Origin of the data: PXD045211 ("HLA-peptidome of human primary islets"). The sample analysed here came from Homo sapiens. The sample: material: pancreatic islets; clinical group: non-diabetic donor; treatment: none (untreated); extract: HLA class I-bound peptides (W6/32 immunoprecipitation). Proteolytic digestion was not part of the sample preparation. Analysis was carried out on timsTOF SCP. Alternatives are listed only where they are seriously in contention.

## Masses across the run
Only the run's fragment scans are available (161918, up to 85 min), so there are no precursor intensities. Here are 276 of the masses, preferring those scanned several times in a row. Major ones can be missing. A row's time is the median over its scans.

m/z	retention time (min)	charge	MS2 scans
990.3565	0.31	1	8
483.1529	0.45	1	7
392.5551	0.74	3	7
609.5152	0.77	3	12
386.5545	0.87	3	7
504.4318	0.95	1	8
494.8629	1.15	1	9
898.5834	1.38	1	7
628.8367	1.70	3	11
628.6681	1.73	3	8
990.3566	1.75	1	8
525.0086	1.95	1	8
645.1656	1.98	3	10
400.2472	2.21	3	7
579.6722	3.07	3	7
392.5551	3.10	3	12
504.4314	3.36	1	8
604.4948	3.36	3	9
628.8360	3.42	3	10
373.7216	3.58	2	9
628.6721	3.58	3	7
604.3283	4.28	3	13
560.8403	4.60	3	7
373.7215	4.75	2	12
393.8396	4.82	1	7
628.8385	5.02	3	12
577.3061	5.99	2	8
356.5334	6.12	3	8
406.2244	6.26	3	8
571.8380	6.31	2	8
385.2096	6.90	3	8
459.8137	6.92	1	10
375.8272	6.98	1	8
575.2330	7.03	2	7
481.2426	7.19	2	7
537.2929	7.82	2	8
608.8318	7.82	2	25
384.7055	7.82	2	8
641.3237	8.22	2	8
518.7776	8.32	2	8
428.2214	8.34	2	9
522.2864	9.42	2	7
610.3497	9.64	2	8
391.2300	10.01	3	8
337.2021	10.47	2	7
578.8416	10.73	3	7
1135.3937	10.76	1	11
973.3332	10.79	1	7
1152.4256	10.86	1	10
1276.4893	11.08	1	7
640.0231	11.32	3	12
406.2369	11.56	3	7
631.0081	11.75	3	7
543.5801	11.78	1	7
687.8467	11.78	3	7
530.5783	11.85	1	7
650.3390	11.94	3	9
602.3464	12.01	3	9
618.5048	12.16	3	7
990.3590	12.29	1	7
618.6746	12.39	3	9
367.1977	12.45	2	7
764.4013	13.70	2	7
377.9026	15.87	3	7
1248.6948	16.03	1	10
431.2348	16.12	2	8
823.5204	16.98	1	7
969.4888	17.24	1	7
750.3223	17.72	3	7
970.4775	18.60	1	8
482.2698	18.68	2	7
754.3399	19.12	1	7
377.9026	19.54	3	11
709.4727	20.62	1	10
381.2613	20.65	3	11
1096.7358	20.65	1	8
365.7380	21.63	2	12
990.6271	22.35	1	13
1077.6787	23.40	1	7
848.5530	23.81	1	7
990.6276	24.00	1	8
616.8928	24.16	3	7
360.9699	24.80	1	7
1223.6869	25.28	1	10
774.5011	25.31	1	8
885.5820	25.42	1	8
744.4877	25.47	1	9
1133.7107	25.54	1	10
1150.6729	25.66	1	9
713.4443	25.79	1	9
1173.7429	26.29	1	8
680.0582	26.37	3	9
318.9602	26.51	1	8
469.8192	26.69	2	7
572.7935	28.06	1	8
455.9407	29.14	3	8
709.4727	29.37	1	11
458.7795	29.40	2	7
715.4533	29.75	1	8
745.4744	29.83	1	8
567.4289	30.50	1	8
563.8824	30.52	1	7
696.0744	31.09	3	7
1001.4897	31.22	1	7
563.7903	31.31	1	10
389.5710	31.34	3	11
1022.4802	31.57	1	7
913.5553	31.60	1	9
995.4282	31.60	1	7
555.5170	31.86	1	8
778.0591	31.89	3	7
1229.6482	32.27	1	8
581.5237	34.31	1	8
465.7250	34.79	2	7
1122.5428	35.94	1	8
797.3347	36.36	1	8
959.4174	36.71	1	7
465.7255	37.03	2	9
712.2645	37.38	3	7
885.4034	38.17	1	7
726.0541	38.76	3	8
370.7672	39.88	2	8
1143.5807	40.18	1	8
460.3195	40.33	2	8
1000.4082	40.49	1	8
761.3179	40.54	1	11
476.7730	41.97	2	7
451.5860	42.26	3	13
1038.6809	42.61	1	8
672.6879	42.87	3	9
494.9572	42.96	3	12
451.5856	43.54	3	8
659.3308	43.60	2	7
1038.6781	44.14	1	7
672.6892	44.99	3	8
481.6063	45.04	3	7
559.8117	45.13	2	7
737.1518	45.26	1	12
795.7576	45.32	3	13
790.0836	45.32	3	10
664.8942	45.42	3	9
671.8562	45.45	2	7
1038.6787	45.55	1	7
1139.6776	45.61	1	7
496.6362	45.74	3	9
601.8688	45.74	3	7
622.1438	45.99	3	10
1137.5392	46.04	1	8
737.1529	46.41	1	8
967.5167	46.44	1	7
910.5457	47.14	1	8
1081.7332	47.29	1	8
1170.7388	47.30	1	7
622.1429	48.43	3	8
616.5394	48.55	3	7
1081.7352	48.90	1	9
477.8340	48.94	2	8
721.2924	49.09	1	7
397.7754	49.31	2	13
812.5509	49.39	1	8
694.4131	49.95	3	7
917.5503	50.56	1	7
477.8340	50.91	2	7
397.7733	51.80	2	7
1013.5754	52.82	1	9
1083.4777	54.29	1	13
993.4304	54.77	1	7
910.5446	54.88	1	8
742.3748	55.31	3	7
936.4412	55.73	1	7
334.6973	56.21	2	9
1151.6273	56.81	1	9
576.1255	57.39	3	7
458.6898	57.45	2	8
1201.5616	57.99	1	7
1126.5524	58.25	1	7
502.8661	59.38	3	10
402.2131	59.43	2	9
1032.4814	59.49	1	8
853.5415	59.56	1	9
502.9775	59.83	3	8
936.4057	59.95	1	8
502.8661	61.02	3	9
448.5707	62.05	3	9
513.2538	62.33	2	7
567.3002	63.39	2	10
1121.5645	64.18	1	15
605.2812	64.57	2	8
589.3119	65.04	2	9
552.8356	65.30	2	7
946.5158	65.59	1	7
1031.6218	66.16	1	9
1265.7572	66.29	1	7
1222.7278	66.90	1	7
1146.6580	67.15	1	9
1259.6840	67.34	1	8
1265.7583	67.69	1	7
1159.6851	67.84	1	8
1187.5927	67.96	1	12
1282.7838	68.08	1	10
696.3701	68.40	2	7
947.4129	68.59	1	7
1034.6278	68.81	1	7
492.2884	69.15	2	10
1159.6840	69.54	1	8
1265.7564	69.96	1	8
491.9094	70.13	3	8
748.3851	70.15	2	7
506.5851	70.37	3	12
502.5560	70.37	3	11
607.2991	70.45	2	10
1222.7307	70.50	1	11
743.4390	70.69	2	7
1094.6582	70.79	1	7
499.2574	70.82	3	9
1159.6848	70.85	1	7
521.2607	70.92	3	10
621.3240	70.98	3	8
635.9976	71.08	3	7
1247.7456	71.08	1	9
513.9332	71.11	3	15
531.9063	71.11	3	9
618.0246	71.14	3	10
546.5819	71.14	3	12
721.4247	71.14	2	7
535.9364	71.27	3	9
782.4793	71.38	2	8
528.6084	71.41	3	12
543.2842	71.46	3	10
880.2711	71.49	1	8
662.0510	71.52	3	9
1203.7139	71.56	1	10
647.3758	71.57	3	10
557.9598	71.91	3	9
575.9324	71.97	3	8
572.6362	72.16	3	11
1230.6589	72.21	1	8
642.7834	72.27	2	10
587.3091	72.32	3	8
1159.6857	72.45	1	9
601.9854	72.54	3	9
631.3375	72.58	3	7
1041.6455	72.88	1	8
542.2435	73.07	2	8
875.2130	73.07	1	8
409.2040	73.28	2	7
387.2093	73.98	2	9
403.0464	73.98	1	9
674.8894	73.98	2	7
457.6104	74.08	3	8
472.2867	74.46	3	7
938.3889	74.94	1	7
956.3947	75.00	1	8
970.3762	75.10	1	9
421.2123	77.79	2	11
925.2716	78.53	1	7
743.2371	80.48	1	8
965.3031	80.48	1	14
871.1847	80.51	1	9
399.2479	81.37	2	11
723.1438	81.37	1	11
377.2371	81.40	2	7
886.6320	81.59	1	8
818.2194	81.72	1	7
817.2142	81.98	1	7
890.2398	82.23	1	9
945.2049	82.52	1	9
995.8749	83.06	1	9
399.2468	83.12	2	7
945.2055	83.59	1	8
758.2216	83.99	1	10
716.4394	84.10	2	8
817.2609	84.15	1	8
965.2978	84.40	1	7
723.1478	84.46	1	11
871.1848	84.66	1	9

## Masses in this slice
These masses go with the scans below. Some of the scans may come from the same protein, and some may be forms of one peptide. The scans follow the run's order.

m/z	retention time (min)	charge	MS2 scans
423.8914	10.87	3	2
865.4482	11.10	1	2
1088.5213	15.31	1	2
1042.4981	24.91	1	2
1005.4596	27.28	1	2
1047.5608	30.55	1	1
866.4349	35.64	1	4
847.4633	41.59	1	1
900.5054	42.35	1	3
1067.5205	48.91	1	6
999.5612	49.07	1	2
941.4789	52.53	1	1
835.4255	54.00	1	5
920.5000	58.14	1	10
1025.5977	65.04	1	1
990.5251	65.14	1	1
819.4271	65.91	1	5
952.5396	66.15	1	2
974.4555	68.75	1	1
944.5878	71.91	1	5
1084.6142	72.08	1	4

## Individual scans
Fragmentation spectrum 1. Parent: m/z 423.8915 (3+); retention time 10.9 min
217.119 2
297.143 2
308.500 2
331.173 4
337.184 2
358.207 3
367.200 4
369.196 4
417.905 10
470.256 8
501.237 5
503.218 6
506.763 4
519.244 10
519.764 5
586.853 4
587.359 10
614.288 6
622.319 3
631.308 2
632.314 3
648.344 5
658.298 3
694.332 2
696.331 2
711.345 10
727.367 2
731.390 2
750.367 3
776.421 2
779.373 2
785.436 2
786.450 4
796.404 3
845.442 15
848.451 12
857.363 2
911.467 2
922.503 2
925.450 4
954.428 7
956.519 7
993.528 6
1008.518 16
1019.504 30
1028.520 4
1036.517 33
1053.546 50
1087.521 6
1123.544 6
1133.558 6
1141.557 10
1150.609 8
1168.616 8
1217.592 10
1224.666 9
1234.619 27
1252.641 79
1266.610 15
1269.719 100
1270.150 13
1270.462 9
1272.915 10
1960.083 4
Suggested sequence: KEFDKKYNPT - 0.99
Fragment ions: y2 = 217.119; y3 = 331.173; y6-NH3^2 = 367.200; b7^2 = 470.256; b4-NH3 = 503.218; y8^2 = 506.763; y5 = 622.319; b5-NH3 = 631.308; b5 = 648.344; b6 = 776.421; b7-NH3 = 922.503; b8-NH3 = 1036.517; b8 = 1053.546; y9-H2O = 1123.544; b9-NH3 = 1133.558; y9 = 1141.557; b9 = 1150.609

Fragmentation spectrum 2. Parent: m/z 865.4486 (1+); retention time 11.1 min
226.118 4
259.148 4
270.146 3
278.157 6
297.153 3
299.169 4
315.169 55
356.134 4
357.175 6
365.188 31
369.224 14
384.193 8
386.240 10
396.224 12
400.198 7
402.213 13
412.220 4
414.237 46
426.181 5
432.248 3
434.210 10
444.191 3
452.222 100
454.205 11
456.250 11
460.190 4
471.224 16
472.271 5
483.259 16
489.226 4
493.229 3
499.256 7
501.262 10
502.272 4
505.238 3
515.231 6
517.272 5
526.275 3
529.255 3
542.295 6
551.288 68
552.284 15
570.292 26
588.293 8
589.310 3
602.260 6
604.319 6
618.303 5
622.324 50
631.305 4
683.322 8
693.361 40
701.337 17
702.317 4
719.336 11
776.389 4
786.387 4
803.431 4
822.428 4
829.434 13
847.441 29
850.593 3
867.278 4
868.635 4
Suggested sequence: ATAAVSSMK - 0.99
Fragment ions: y2 = 278.157; b4-H2O = 297.153; b4 = 315.169; y3 = 365.188; a5 = 386.240; b5-H2O = 396.224; b5 = 414.237; y4-H2O = 434.210; y4 = 452.222; b6-H2O = 483.259; b6 = 501.262; b6 isotope = 502.272; y5 = 551.288; y5 isotope = 552.284; b7-H2O = 570.292; b7 = 588.293; y6-H2O = 604.319; y6 = 622.324; y7 = 693.361; b8-H2O = 701.337; b8 = 719.336; y8-H2O = 776.389; prec-H2O = 847.441

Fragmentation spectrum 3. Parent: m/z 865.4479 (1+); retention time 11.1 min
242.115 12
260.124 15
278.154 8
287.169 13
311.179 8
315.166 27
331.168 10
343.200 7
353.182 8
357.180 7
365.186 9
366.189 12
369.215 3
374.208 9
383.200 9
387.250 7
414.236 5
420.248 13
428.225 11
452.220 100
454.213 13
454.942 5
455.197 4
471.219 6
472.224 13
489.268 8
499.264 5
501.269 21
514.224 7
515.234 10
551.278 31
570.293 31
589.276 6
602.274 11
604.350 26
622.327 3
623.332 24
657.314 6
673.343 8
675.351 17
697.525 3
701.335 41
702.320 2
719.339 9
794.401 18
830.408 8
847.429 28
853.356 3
The same precursor as scan 2 and at about the same time. Shared peaks include that scan's b5, b6, b8, y2, y3, y4, y5 and y6.
Suggested sequence: ATAAVSSMK - 0.98
Fragment ions: y2 = 278.154; a4 = 287.169; b4 = 315.166; int. TAAV = 343.200; y3 = 365.186; b5 = 414.236; y4 = 452.220; b6 = 501.269; y5 = 551.278; b7-H2O = 570.293; y6 = 622.327; y7-H2O = 675.351; b8-H2O = 701.335; b8 = 719.339; y8 = 794.401; prec-H2O = 847.429

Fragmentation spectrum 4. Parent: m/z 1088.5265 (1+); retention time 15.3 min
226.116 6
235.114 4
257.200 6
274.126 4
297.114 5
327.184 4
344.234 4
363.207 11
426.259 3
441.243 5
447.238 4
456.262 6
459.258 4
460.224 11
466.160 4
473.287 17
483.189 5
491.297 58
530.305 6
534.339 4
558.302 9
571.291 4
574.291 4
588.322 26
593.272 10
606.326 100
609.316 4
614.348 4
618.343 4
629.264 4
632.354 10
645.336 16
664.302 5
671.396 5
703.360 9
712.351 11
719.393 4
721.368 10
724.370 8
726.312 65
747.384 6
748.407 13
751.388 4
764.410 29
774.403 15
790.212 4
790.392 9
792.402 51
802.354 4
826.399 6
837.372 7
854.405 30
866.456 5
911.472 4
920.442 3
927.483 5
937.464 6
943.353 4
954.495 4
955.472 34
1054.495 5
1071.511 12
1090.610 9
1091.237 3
Suggested sequence: FSKKDWYD - 0.99
Fragment ions: b2 = 235.114; int. KK = 257.200; y2 = 297.114; int. SKK = 344.234; b3 = 363.207; int. SKKD = 459.258; b4-H2O = 473.287; y3 = 483.189; b4 = 491.297; int. KKDW = 558.302; b5-H2O = 588.322; int. KDWY = 593.272; b5 = 606.326; y5 = 726.312; a6 = 764.410; b6-H2O = 774.403; b6 = 792.402; y6-NH3 = 837.372; y6 = 854.405; a7 = 927.483; b7-H2O = 937.464; b7 = 955.472

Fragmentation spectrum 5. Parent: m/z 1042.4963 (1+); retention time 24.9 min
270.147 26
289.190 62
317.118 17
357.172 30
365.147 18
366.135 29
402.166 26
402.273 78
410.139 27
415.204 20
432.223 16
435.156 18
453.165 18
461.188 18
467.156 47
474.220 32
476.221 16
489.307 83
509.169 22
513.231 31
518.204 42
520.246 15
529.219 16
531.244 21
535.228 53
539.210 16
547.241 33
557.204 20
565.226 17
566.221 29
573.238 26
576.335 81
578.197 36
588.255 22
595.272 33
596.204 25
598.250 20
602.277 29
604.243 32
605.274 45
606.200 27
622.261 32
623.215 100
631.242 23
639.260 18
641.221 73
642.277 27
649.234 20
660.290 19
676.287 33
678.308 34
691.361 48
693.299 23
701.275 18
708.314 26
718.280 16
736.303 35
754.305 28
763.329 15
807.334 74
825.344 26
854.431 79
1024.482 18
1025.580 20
Suggested sequence: GMYDSSLAAK - 0.99
Fragment ions: y3 = 289.190; int. YDS = 366.135; y4 = 402.273; int. MYD = 410.139; int. YDSS = 453.165; b4 = 467.156; y5 = 489.307; y6 = 576.335; b6-H2O = 623.215; b6 = 641.221; y7 = 691.361; b7-H2O = 736.303; b7 = 754.305; b8-H2O = 807.334; b8 = 825.344; y8 = 854.431; prec-H2O = 1024.482

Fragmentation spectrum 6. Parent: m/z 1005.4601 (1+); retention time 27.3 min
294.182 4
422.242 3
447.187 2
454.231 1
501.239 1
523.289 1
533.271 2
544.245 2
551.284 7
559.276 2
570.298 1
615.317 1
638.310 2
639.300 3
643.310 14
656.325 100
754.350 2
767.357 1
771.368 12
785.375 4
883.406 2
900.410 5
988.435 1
Suggested sequence: GYEPPVQES - 0.99
Fragment ions: int. PPV = 294.182; int. PPVQ = 422.242; b4 = 447.187; int. PVQE = 454.231; b5 = 544.245; int. PPVQE = 551.284; y5 = 559.276; a6 = 615.317; y6-H2O = 638.310; y6-NH3 = 639.300; b6 = 643.310; y6 = 656.325; b7-NH3 = 754.350; y7-H2O = 767.357; b7 = 771.368; y7 = 785.375; b8 = 900.410; prec-NH3 = 988.435

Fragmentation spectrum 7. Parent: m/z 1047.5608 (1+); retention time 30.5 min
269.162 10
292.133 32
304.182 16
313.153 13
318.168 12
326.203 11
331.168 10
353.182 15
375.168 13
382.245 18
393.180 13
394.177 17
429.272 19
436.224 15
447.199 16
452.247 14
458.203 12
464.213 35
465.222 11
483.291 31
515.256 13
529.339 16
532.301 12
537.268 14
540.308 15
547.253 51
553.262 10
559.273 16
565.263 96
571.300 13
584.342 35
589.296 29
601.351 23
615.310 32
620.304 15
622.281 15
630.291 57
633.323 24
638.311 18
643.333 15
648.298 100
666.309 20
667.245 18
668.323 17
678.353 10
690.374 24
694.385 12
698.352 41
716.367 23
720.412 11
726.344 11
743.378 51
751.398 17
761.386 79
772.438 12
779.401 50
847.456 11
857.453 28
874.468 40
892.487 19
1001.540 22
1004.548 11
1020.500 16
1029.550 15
Suggested sequence: ATYQTTLLH - 0.99
Fragment ions: y2 = 269.162; int. YQ = 292.133; int. TYQ-H2O = 375.168; y3 = 382.245; int. TYQ = 393.180; int. TTLL = 429.272; a4 = 436.224; b4 = 464.213; b4 isotope = 465.222; y4 = 483.291; a5 = 537.268; b5-H2O = 547.253; b5 = 565.263; y5 = 584.342; a6 = 638.311; b6-H2O = 648.298; b6 = 666.309; y6-H2O = 694.385; a7 = 751.398; b7-H2O = 761.386; b7 = 779.401; y7-H2O = 857.453; b8-H2O = 874.468; b8 = 892.487; prec-H2O = 1029.550

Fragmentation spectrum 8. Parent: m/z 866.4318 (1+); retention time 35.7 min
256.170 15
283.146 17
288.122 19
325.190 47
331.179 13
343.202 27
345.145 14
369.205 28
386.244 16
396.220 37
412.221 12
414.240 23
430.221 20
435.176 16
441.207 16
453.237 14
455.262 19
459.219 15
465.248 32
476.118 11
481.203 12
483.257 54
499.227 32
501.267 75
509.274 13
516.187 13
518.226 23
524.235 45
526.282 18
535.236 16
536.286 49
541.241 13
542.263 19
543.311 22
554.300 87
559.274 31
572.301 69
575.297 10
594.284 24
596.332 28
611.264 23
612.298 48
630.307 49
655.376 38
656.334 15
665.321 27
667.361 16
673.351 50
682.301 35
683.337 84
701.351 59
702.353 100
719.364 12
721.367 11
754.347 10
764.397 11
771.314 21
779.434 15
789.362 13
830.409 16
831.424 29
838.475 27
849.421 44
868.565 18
Suggested sequence: LAASASAEF - 0.99
Fragment ions: b3 = 256.170; int. SAE = 288.122; b4-H2O = 325.190; b4 = 343.202; a5 = 386.244; b5-H2O = 396.220; b5 = 414.240; y4-H2O = 435.176; b6-H2O = 483.257; b6 = 501.267; y5 = 524.235; b7-H2O = 554.300; b7 = 572.301; y6 = 611.264; a8 = 673.351; y7 = 682.301; b8-H2O = 683.337; b8 = 701.351; prec-NH3 = 849.421

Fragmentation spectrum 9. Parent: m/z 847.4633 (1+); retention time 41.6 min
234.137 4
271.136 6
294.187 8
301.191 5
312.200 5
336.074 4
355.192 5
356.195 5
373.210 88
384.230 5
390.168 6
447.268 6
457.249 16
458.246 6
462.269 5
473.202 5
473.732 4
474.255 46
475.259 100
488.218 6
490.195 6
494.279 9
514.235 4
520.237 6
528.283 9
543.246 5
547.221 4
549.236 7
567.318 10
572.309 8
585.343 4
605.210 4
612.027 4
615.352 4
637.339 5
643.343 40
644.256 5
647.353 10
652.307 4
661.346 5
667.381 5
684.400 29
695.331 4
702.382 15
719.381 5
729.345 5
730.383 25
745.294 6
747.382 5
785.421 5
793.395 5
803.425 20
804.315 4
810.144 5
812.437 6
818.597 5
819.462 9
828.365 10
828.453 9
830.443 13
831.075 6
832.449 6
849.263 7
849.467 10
Suggested sequence: YPITPASV - 0.95
Fragment ions: y4-H2O = 355.192; y4 = 373.210; a4 = 447.268; b4-H2O = 457.249; b4-H2O isotope = 458.246; y5 = 474.255; b4 = 475.259; int. PITPAS = 567.318; b5 = 572.309; a6 = 615.352; b6 = 643.343; y7 = 684.400; a7 = 702.382; b7 = 730.383; prec-NH3 = 830.443

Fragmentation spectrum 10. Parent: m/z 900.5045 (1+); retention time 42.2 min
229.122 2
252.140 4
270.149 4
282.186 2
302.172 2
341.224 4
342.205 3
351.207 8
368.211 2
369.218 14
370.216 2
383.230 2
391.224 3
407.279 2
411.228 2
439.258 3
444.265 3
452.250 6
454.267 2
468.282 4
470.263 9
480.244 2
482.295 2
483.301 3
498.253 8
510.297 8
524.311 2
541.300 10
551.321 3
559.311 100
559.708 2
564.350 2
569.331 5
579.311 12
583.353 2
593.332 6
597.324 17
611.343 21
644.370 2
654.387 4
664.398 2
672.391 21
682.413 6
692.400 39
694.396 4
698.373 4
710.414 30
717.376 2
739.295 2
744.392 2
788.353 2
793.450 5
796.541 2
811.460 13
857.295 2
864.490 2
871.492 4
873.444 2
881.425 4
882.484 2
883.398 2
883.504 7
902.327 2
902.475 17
Suggested sequence: VEIPATVTA - 0.99
Fragment ions: b2 = 229.122; int. PAT-H2O = 252.140; int. PAT = 270.149; int. IPA = 282.186; int. TVT = 302.172; b3 = 342.205; int. PATV = 369.218; int. PATV isotope = 370.216; int. IPAT = 383.230; y4 = 391.224; int. EIPA = 411.228; b4 = 439.258; int. PATVT = 470.263; a5 = 482.295; b5 = 510.297; y6-H2O = 541.300; y6 = 559.311; a6 = 583.353; b6-H2O = 593.332; b6 = 611.343; y7-H2O = 654.387; y7 = 672.391; a7 = 682.413; b7-H2O = 692.400; b7 = 710.414; b8-H2O = 793.450; b8 = 811.460

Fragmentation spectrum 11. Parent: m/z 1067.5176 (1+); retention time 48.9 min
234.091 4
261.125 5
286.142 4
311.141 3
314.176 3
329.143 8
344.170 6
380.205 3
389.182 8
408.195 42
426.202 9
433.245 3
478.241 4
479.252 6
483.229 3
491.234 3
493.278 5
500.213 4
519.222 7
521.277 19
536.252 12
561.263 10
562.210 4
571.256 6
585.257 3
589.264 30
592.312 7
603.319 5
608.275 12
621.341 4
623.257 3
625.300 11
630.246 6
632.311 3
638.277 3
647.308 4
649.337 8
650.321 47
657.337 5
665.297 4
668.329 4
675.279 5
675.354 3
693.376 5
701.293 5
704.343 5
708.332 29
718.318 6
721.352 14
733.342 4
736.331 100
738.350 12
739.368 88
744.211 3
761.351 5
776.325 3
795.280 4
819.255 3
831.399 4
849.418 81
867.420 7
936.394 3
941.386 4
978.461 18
Suggested sequence: AEQPYFIEA - 0.99
Fragment ions: int. PY = 261.125; int. YF = 311.141; y3-H2O = 314.176; b3 = 329.143; int. QPY = 389.182; int. PYF = 408.195; b4 = 426.202; y4 = 479.252; int. PYFI = 521.277; int. QPYF = 536.252; a5 = 561.263; b5-H2O = 571.256; b5 = 589.264; int. PYFIE = 650.321; a6 = 708.332; b6-H2O = 718.318; y6-H2O = 721.352; b6 = 736.331; y6 = 739.368; b7-H2O = 831.399; b7 = 849.418; y7 = 867.420; b8 = 978.461

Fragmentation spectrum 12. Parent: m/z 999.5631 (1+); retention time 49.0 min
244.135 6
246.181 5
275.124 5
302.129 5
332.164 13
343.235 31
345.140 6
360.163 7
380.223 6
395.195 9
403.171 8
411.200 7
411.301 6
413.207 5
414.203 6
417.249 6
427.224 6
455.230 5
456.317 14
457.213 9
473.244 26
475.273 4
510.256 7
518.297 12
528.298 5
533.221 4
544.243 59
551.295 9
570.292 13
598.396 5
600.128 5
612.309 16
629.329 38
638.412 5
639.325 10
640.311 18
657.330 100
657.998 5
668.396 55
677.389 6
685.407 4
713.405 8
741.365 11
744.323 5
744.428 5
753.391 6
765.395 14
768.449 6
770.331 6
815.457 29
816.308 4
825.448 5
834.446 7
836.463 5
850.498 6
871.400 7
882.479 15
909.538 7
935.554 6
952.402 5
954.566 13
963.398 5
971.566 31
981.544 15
Suggested sequence: SPFPDIPKV - 0.99
Fragment ions: y2 = 246.181; b3 = 332.164; y3 = 343.235; b4-H2O = 411.200; y4 = 456.317; int. PFPD = 457.213; int. FPDI = 473.244; b5 = 544.243; int. PFPDI = 570.292; a6 = 629.329; b6-H2O = 639.325; b6 = 657.330; y6 = 668.396; y7 = 815.457; b8 = 882.479; prec-H2O = 981.544

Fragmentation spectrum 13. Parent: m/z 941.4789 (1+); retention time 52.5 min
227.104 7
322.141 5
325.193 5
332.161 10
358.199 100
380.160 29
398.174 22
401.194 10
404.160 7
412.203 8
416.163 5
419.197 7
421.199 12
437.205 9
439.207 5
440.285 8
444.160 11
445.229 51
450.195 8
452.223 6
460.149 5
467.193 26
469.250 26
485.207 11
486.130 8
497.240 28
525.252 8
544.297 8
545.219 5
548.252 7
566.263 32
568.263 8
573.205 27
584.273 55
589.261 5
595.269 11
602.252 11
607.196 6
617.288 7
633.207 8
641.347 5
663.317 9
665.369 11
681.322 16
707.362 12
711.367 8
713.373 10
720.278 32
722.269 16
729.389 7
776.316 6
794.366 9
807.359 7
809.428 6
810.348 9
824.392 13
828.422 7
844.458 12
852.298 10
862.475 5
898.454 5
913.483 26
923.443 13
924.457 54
Suggested sequence: FSYVSPEL - 0.99
Fragment ions: int. PE = 227.104; y3 = 358.199; b3 = 398.174; int. SYVS = 437.205; y4 = 445.229; a4 = 469.250; b4 = 497.240; y5 = 544.297; b5-H2O = 566.263; b5 = 584.273; b6-H2O = 663.317; b6 = 681.322; y6 = 707.362; prec-H2O = 923.443

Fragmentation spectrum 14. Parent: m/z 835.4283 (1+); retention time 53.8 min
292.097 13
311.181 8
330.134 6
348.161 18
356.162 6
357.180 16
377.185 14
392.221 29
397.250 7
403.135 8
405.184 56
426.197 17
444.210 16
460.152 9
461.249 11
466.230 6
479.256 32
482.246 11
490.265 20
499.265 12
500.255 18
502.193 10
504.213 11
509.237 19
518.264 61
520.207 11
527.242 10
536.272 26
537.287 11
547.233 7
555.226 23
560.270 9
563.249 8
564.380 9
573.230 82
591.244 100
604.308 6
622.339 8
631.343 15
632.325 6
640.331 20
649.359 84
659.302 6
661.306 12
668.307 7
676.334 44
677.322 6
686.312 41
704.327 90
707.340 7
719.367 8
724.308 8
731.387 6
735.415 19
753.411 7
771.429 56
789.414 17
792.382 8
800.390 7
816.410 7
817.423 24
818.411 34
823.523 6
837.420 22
Suggested sequence: DALGSM[+15.9949]LI - 0.99
Fragment ions: int. GSM[+15.9949] = 292.097; int. SM[+15.9949]L = 348.161; b4 = 357.180; y3 = 392.221; int. LGSM[+15.9949] = 405.184; b5-H2O = 426.197; b5 = 444.210; y4-H2O = 461.249; y4 = 479.256; y5-H2O = 518.264; b6-CH4SO = 527.242; y5 = 536.272; a6 = 563.249; b6-H2O = 573.230; b6 = 591.244; y6-H2O = 631.343; b7-CH4SO = 640.331; y6 = 649.359; a7 = 676.334; b7-H2O = 686.312; b7 = 704.327; prec-CH4SO = 771.429; prec-H2O = 817.423

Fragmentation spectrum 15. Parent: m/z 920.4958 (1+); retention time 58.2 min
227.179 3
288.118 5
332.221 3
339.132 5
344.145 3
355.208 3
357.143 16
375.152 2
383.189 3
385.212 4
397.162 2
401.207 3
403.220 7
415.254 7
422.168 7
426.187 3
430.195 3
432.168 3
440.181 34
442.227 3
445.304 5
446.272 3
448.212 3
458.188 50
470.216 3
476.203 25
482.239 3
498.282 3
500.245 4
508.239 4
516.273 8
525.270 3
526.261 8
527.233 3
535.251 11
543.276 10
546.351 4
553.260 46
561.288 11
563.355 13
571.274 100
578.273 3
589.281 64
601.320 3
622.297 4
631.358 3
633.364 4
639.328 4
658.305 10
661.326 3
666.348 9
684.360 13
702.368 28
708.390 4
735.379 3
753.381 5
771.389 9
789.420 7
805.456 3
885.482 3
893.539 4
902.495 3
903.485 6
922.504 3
Suggested sequence: DATSTIISI - 0.98
Fragment ions: int. II = 227.179; b3 = 288.118; y3 = 332.221; b4-H2O = 357.143; b4 = 375.152; int. TSTI = 403.220; int. STII = 415.254; y4 = 445.304; a5 = 448.212; b5-H2O = 458.188; b5 = 476.203; y5 = 546.351; a6 = 561.288; b6-H2O = 571.274; b6 = 589.281; y6 = 633.364; b7-H2O = 684.360; b7 = 702.368; b8-H2O = 771.389; b8 = 789.420; y8 = 805.456; prec-H2O = 902.495; prec-NH3 = 903.485

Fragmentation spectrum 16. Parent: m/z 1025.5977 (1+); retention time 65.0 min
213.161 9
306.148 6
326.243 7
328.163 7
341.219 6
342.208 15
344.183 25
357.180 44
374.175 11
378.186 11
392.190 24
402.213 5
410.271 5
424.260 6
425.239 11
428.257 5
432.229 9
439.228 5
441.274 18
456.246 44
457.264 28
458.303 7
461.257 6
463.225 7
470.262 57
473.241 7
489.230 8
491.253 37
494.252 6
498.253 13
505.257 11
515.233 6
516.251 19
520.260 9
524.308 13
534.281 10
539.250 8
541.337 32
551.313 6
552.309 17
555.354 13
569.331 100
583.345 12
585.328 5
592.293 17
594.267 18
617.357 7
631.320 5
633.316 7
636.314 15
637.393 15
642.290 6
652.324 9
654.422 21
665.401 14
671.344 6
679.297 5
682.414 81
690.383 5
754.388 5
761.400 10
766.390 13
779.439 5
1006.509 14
Suggested sequence: VIIDQLPDL - 0.95
Fragment ions: b2 = 213.161; b3 = 326.243; int. IID = 342.208; y3 = 344.183; int. IDQ = 357.180; b4 = 441.274; y4 = 457.264; int. IIDQ = 470.262; a5 = 541.337; b5-H2O = 551.313; b5-NH3 = 552.309; b5 = 569.331; y5 = 585.328; a6 = 654.422; b6-NH3 = 665.401; b6 = 682.414

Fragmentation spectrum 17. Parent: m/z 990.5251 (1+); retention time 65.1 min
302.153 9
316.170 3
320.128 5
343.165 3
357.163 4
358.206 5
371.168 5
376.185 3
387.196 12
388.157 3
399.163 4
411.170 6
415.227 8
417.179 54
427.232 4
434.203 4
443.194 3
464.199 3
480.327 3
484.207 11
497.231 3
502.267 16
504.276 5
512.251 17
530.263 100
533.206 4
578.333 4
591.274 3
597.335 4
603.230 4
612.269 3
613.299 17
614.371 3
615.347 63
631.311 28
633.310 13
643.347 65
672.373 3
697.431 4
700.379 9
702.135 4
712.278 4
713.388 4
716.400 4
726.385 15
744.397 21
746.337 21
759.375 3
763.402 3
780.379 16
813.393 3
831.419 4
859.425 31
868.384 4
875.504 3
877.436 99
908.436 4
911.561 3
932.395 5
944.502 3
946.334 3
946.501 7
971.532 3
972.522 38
Suggested sequence: IPFGDITDI - 0.99
Fragment ions: int. PFG = 302.153; int. FGD = 320.128; int. PFGD = 417.179; a5 = 502.267; b5-H2O = 512.251; b5 = 530.263; a6 = 615.347; int. PFGDIT = 631.311; y6 = 633.310; b6 = 643.347; a7 = 716.400; b7-H2O = 726.385; b7 = 744.397; y7 = 780.379; a8 = 831.419; b8 = 859.425; y8 = 877.436; prec-H2O = 972.522

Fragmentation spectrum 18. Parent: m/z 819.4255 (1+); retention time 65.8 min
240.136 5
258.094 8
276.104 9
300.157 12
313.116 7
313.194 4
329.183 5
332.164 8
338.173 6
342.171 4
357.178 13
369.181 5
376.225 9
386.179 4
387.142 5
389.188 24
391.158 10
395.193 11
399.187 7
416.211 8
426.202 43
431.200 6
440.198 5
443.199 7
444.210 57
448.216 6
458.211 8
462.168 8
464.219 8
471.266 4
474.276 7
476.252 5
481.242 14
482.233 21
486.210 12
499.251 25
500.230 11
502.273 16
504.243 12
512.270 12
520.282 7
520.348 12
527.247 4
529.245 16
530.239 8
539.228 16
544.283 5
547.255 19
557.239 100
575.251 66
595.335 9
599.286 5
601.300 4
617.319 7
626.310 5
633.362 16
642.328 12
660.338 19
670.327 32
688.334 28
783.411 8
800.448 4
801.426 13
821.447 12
Compared with scan 14, this peptide measures about 16.00 Da lighter. Recurring here: scan 14's b4 and b5. Shifted by that mass: that scan's b6 to 575.251, b7 to 688.334, y3 to 376.225, y5 to 520.282, y6 to 633.362.
Suggested sequence: DALGSMLI - 0.99
Fragment ions: int. GSM-H2O = 258.094; int. GSM = 276.104; b3 = 300.157; a4 = 329.183; int. SML = 332.164; b4 = 357.178; y3 = 376.225; int. LGSM = 389.188; a5 = 416.211; b5-H2O = 426.202; b5 = 444.210; y5-H2O = 502.273; y5 = 520.282; a6 = 547.255; b6-H2O = 557.239; b6 = 575.251; y6 = 633.362; a7 = 660.338; b7-H2O = 670.327; b7 = 688.334; prec-H2O = 801.426

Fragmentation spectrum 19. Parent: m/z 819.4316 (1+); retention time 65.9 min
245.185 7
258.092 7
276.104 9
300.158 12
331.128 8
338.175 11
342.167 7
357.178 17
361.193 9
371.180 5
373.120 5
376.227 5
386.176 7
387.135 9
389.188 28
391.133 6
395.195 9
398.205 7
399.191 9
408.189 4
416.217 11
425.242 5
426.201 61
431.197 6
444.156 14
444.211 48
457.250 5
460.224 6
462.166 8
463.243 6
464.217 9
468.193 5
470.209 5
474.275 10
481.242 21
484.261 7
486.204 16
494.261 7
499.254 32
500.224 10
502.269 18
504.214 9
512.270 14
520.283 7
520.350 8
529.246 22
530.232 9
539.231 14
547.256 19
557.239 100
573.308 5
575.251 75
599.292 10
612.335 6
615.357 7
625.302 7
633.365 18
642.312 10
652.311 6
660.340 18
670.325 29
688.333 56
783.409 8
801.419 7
The same precursor as scan 18 and at about the same time. Recurring here: scan 18's b3, b4, b5, b6, b7, y3, y5 and y6.
Suggested sequence: DALGSMLI - 0.90; or EVASGMIL - 0.10
The fragments do not clearly separate these candidates.
Fragment ions, assuming the first: y2 = 245.185; int. GSM-H2O = 258.092; int. GSM = 276.104; b3 = 300.158; b4 = 357.178; y3 = 376.227; int. LGSM = 389.188; a5 = 416.217; b5-H2O = 426.201; b5 = 444.211; y5-H2O = 502.269; y5 = 520.283; a6 = 547.256; b6-H2O = 557.239; b6 = 575.251; y6-H2O = 615.357; y6 = 633.365; a7 = 660.340; b7-H2O = 670.325; b7 = 688.333; prec-H2O = 801.419

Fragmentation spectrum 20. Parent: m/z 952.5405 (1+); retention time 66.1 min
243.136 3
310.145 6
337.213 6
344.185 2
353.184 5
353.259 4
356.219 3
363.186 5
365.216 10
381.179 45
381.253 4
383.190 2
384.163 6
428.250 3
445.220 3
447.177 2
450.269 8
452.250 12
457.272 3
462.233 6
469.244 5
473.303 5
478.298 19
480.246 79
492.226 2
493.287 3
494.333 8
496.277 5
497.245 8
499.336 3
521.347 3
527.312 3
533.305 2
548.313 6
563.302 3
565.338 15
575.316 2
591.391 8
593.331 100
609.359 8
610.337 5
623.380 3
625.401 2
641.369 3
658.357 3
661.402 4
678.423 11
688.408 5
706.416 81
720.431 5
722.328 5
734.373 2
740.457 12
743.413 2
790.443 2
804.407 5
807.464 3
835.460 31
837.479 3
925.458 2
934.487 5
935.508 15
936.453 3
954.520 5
Suggested sequence: DPPAVLLEV - 0.98
Fragment ions: int. LE = 243.136; b3 = 310.145; a4 = 353.184; int. LLE = 356.219; int. PPAV = 365.216; b4 = 381.179; int. PAVL = 381.253; a5 = 452.250; b5-H2O = 462.233; y4 = 473.303; int. PPAVL = 478.298; b5 = 480.246; int. PAVLL = 494.333; a6 = 565.338; b6-H2O = 575.316; int. PPAVLL = 591.391; b6 = 593.331; int. PAVLLE = 623.380; y6-H2O = 625.401; a7 = 678.423; b7-H2O = 688.408; b7 = 706.416; y7 = 740.457; a8 = 807.464; b8 = 835.460; prec-NH3 = 935.508

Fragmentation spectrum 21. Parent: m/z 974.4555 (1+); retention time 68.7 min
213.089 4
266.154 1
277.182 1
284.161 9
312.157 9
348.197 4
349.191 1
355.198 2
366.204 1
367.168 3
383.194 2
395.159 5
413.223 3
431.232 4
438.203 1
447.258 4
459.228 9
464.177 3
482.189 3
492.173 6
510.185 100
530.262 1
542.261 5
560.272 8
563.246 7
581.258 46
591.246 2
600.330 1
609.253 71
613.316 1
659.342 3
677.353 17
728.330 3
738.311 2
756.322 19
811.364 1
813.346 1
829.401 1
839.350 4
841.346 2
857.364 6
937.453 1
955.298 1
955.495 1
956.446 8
Suggested sequence: [-17.0265]-QDAPDVFTV - 0.99
Fragment ions: int. PD = 213.089; int. PDV = 312.157; y3-H2O = 348.197; y3 = 366.204; a4 = 367.168; int. APDV = 383.194; b4 = 395.159; y4-H2O = 447.258; int. PDVF = 459.228; a5 = 482.189; b5-H2O = 492.173; b5 = 510.185; int. PDVFT = 560.272; a6 = 581.258; b6-H2O = 591.246; b6 = 609.253; y6-H2O = 659.342; y6 = 677.353; a7 = 728.330; b7-H2O = 738.311; b7 = 756.322; b8 = 857.364; prec-H2O = 956.446

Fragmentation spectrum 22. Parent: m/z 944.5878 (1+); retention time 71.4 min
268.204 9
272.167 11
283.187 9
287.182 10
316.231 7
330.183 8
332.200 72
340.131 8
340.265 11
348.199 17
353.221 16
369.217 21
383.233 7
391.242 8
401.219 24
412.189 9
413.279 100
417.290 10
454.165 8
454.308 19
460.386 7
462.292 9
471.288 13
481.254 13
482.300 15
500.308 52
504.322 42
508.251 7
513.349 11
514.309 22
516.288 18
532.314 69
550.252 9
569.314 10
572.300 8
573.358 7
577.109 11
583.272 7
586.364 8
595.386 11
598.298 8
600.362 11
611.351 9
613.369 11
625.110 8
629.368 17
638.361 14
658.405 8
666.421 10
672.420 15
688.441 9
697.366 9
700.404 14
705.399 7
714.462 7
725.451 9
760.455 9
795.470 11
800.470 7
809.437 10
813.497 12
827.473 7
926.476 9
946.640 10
Suggested sequence: ALFISPALI - 0.99
Fragment ions: y3 = 316.231; b3 = 332.200; int. ISPA = 369.217; y4 = 413.279; y5-H2O = 482.300; y5 = 500.308; a5 = 504.322; b5-H2O = 514.309; b5 = 532.314; y6-H2O = 595.386; b6-H2O = 611.351; b6 = 629.368; b7 = 700.404; y7 = 760.455; b8-H2O = 795.470; b8 = 813.497

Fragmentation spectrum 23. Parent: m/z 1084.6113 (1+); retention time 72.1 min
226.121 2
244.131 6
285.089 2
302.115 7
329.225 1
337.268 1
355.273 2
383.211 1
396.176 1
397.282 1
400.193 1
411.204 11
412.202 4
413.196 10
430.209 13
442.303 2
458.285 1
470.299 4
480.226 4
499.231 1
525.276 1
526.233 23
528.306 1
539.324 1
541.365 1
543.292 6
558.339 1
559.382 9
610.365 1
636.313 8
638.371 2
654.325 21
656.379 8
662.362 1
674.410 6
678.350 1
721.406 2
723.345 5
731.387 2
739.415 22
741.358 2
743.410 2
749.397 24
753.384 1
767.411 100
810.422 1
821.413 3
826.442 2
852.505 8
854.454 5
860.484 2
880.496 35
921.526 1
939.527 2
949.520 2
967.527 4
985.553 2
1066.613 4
Suggested sequence: [-17.0265]-QIWDKILSV - 0.99
Fragment ions: int. DK = 244.131; int. WD = 302.115; int. KIL = 355.273; a3 = 383.211; b3 = 411.204; b3 isotope = 412.202; int. WDK = 430.209; int. KILS = 442.303; int. DKIL = 470.299; b4 = 526.233; int. IWDK = 543.292; y5 = 559.382; b5-H2O = 636.313; b5 = 654.325; y6 = 674.410; a6 = 739.415; b6-H2O = 749.397; b6 = 767.411; a7 = 852.505; y7 = 860.484; b7 = 880.496; a8 = 939.527; b8-H2O = 949.520; b8 = 967.527

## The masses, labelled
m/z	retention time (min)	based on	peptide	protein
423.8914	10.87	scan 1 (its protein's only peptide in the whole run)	KEFDKKYNPT	DYNLL1 (or a close relative) (rests on one peptide)
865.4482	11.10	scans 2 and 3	ATAAVSSMK	ADD3
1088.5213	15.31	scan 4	FSKKDWYD	RPS3A
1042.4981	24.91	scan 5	GMYDSSLAAK	ACOX3
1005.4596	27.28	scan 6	GYEPPVQES	RPS3A
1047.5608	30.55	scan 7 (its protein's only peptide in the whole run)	ATYQTTLLH	ICA1 (rests on one peptide)
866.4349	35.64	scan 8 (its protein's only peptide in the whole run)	LAASASAEF	SLC25A3 (rests on one peptide)
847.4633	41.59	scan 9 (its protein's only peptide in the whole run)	YPITPASV	ARHGEF5 (rests on one peptide)
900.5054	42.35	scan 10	VEIPATVTA	ADD3 (or a close relative)
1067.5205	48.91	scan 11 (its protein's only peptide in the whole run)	AEQPYFIEA	TTC21B (rests on one peptide)
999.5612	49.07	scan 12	SPFPDIPKV	PARP4
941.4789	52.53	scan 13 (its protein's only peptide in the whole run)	FSYVSPEL	PRKCH (rests on one peptide)
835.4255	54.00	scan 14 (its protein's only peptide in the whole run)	DALGSM[+15.9949]LI	SMN1 (rests on one peptide)
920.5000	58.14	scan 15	DATSTIISI	ANPEP
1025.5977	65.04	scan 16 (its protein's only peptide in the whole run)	VIIDQLPDL	LRP5L (or a close relative) (rests on one peptide)
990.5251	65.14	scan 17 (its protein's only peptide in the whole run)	IPFGDITDI	PPIE (rests on one peptide)
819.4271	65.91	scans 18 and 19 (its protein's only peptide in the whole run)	DALGSMLI	SMN1 (rests on one peptide)
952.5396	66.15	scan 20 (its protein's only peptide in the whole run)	DPPAVLLEV	LRP10 (rests on one peptide)
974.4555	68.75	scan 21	[-17.0265]-QDAPDVFTV	PARP4
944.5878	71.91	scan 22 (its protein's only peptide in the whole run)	ALFISPALI	ATP5MC1 (rests on one peptide)
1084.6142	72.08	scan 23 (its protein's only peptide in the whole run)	[-17.0265]-QIWDKILSV	DHRS2 (rests on one peptide)

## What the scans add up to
- Scans 2, 3 and 10: 2 peptides of Gamma-adducin (ADD3, Q9UEY8). These scans cover residues 236-244 and 404-412 of its 706 residues. 1 of the peptides could also come from a close relative.
- Scans 4 and 6: 2 peptides of Small ribosomal subunit protein eS1 (RPS3A, P61247). These scans cover residues 25-32 and 255-263 of its 264 residues.
- Scans 12 and 21: 2 peptides of Protein mono-ADP-ribosyltransferase PARP4 (PARP4, Q9UKK3). These scans cover residues 708-716 and 1186-1194 of its 1724 residues.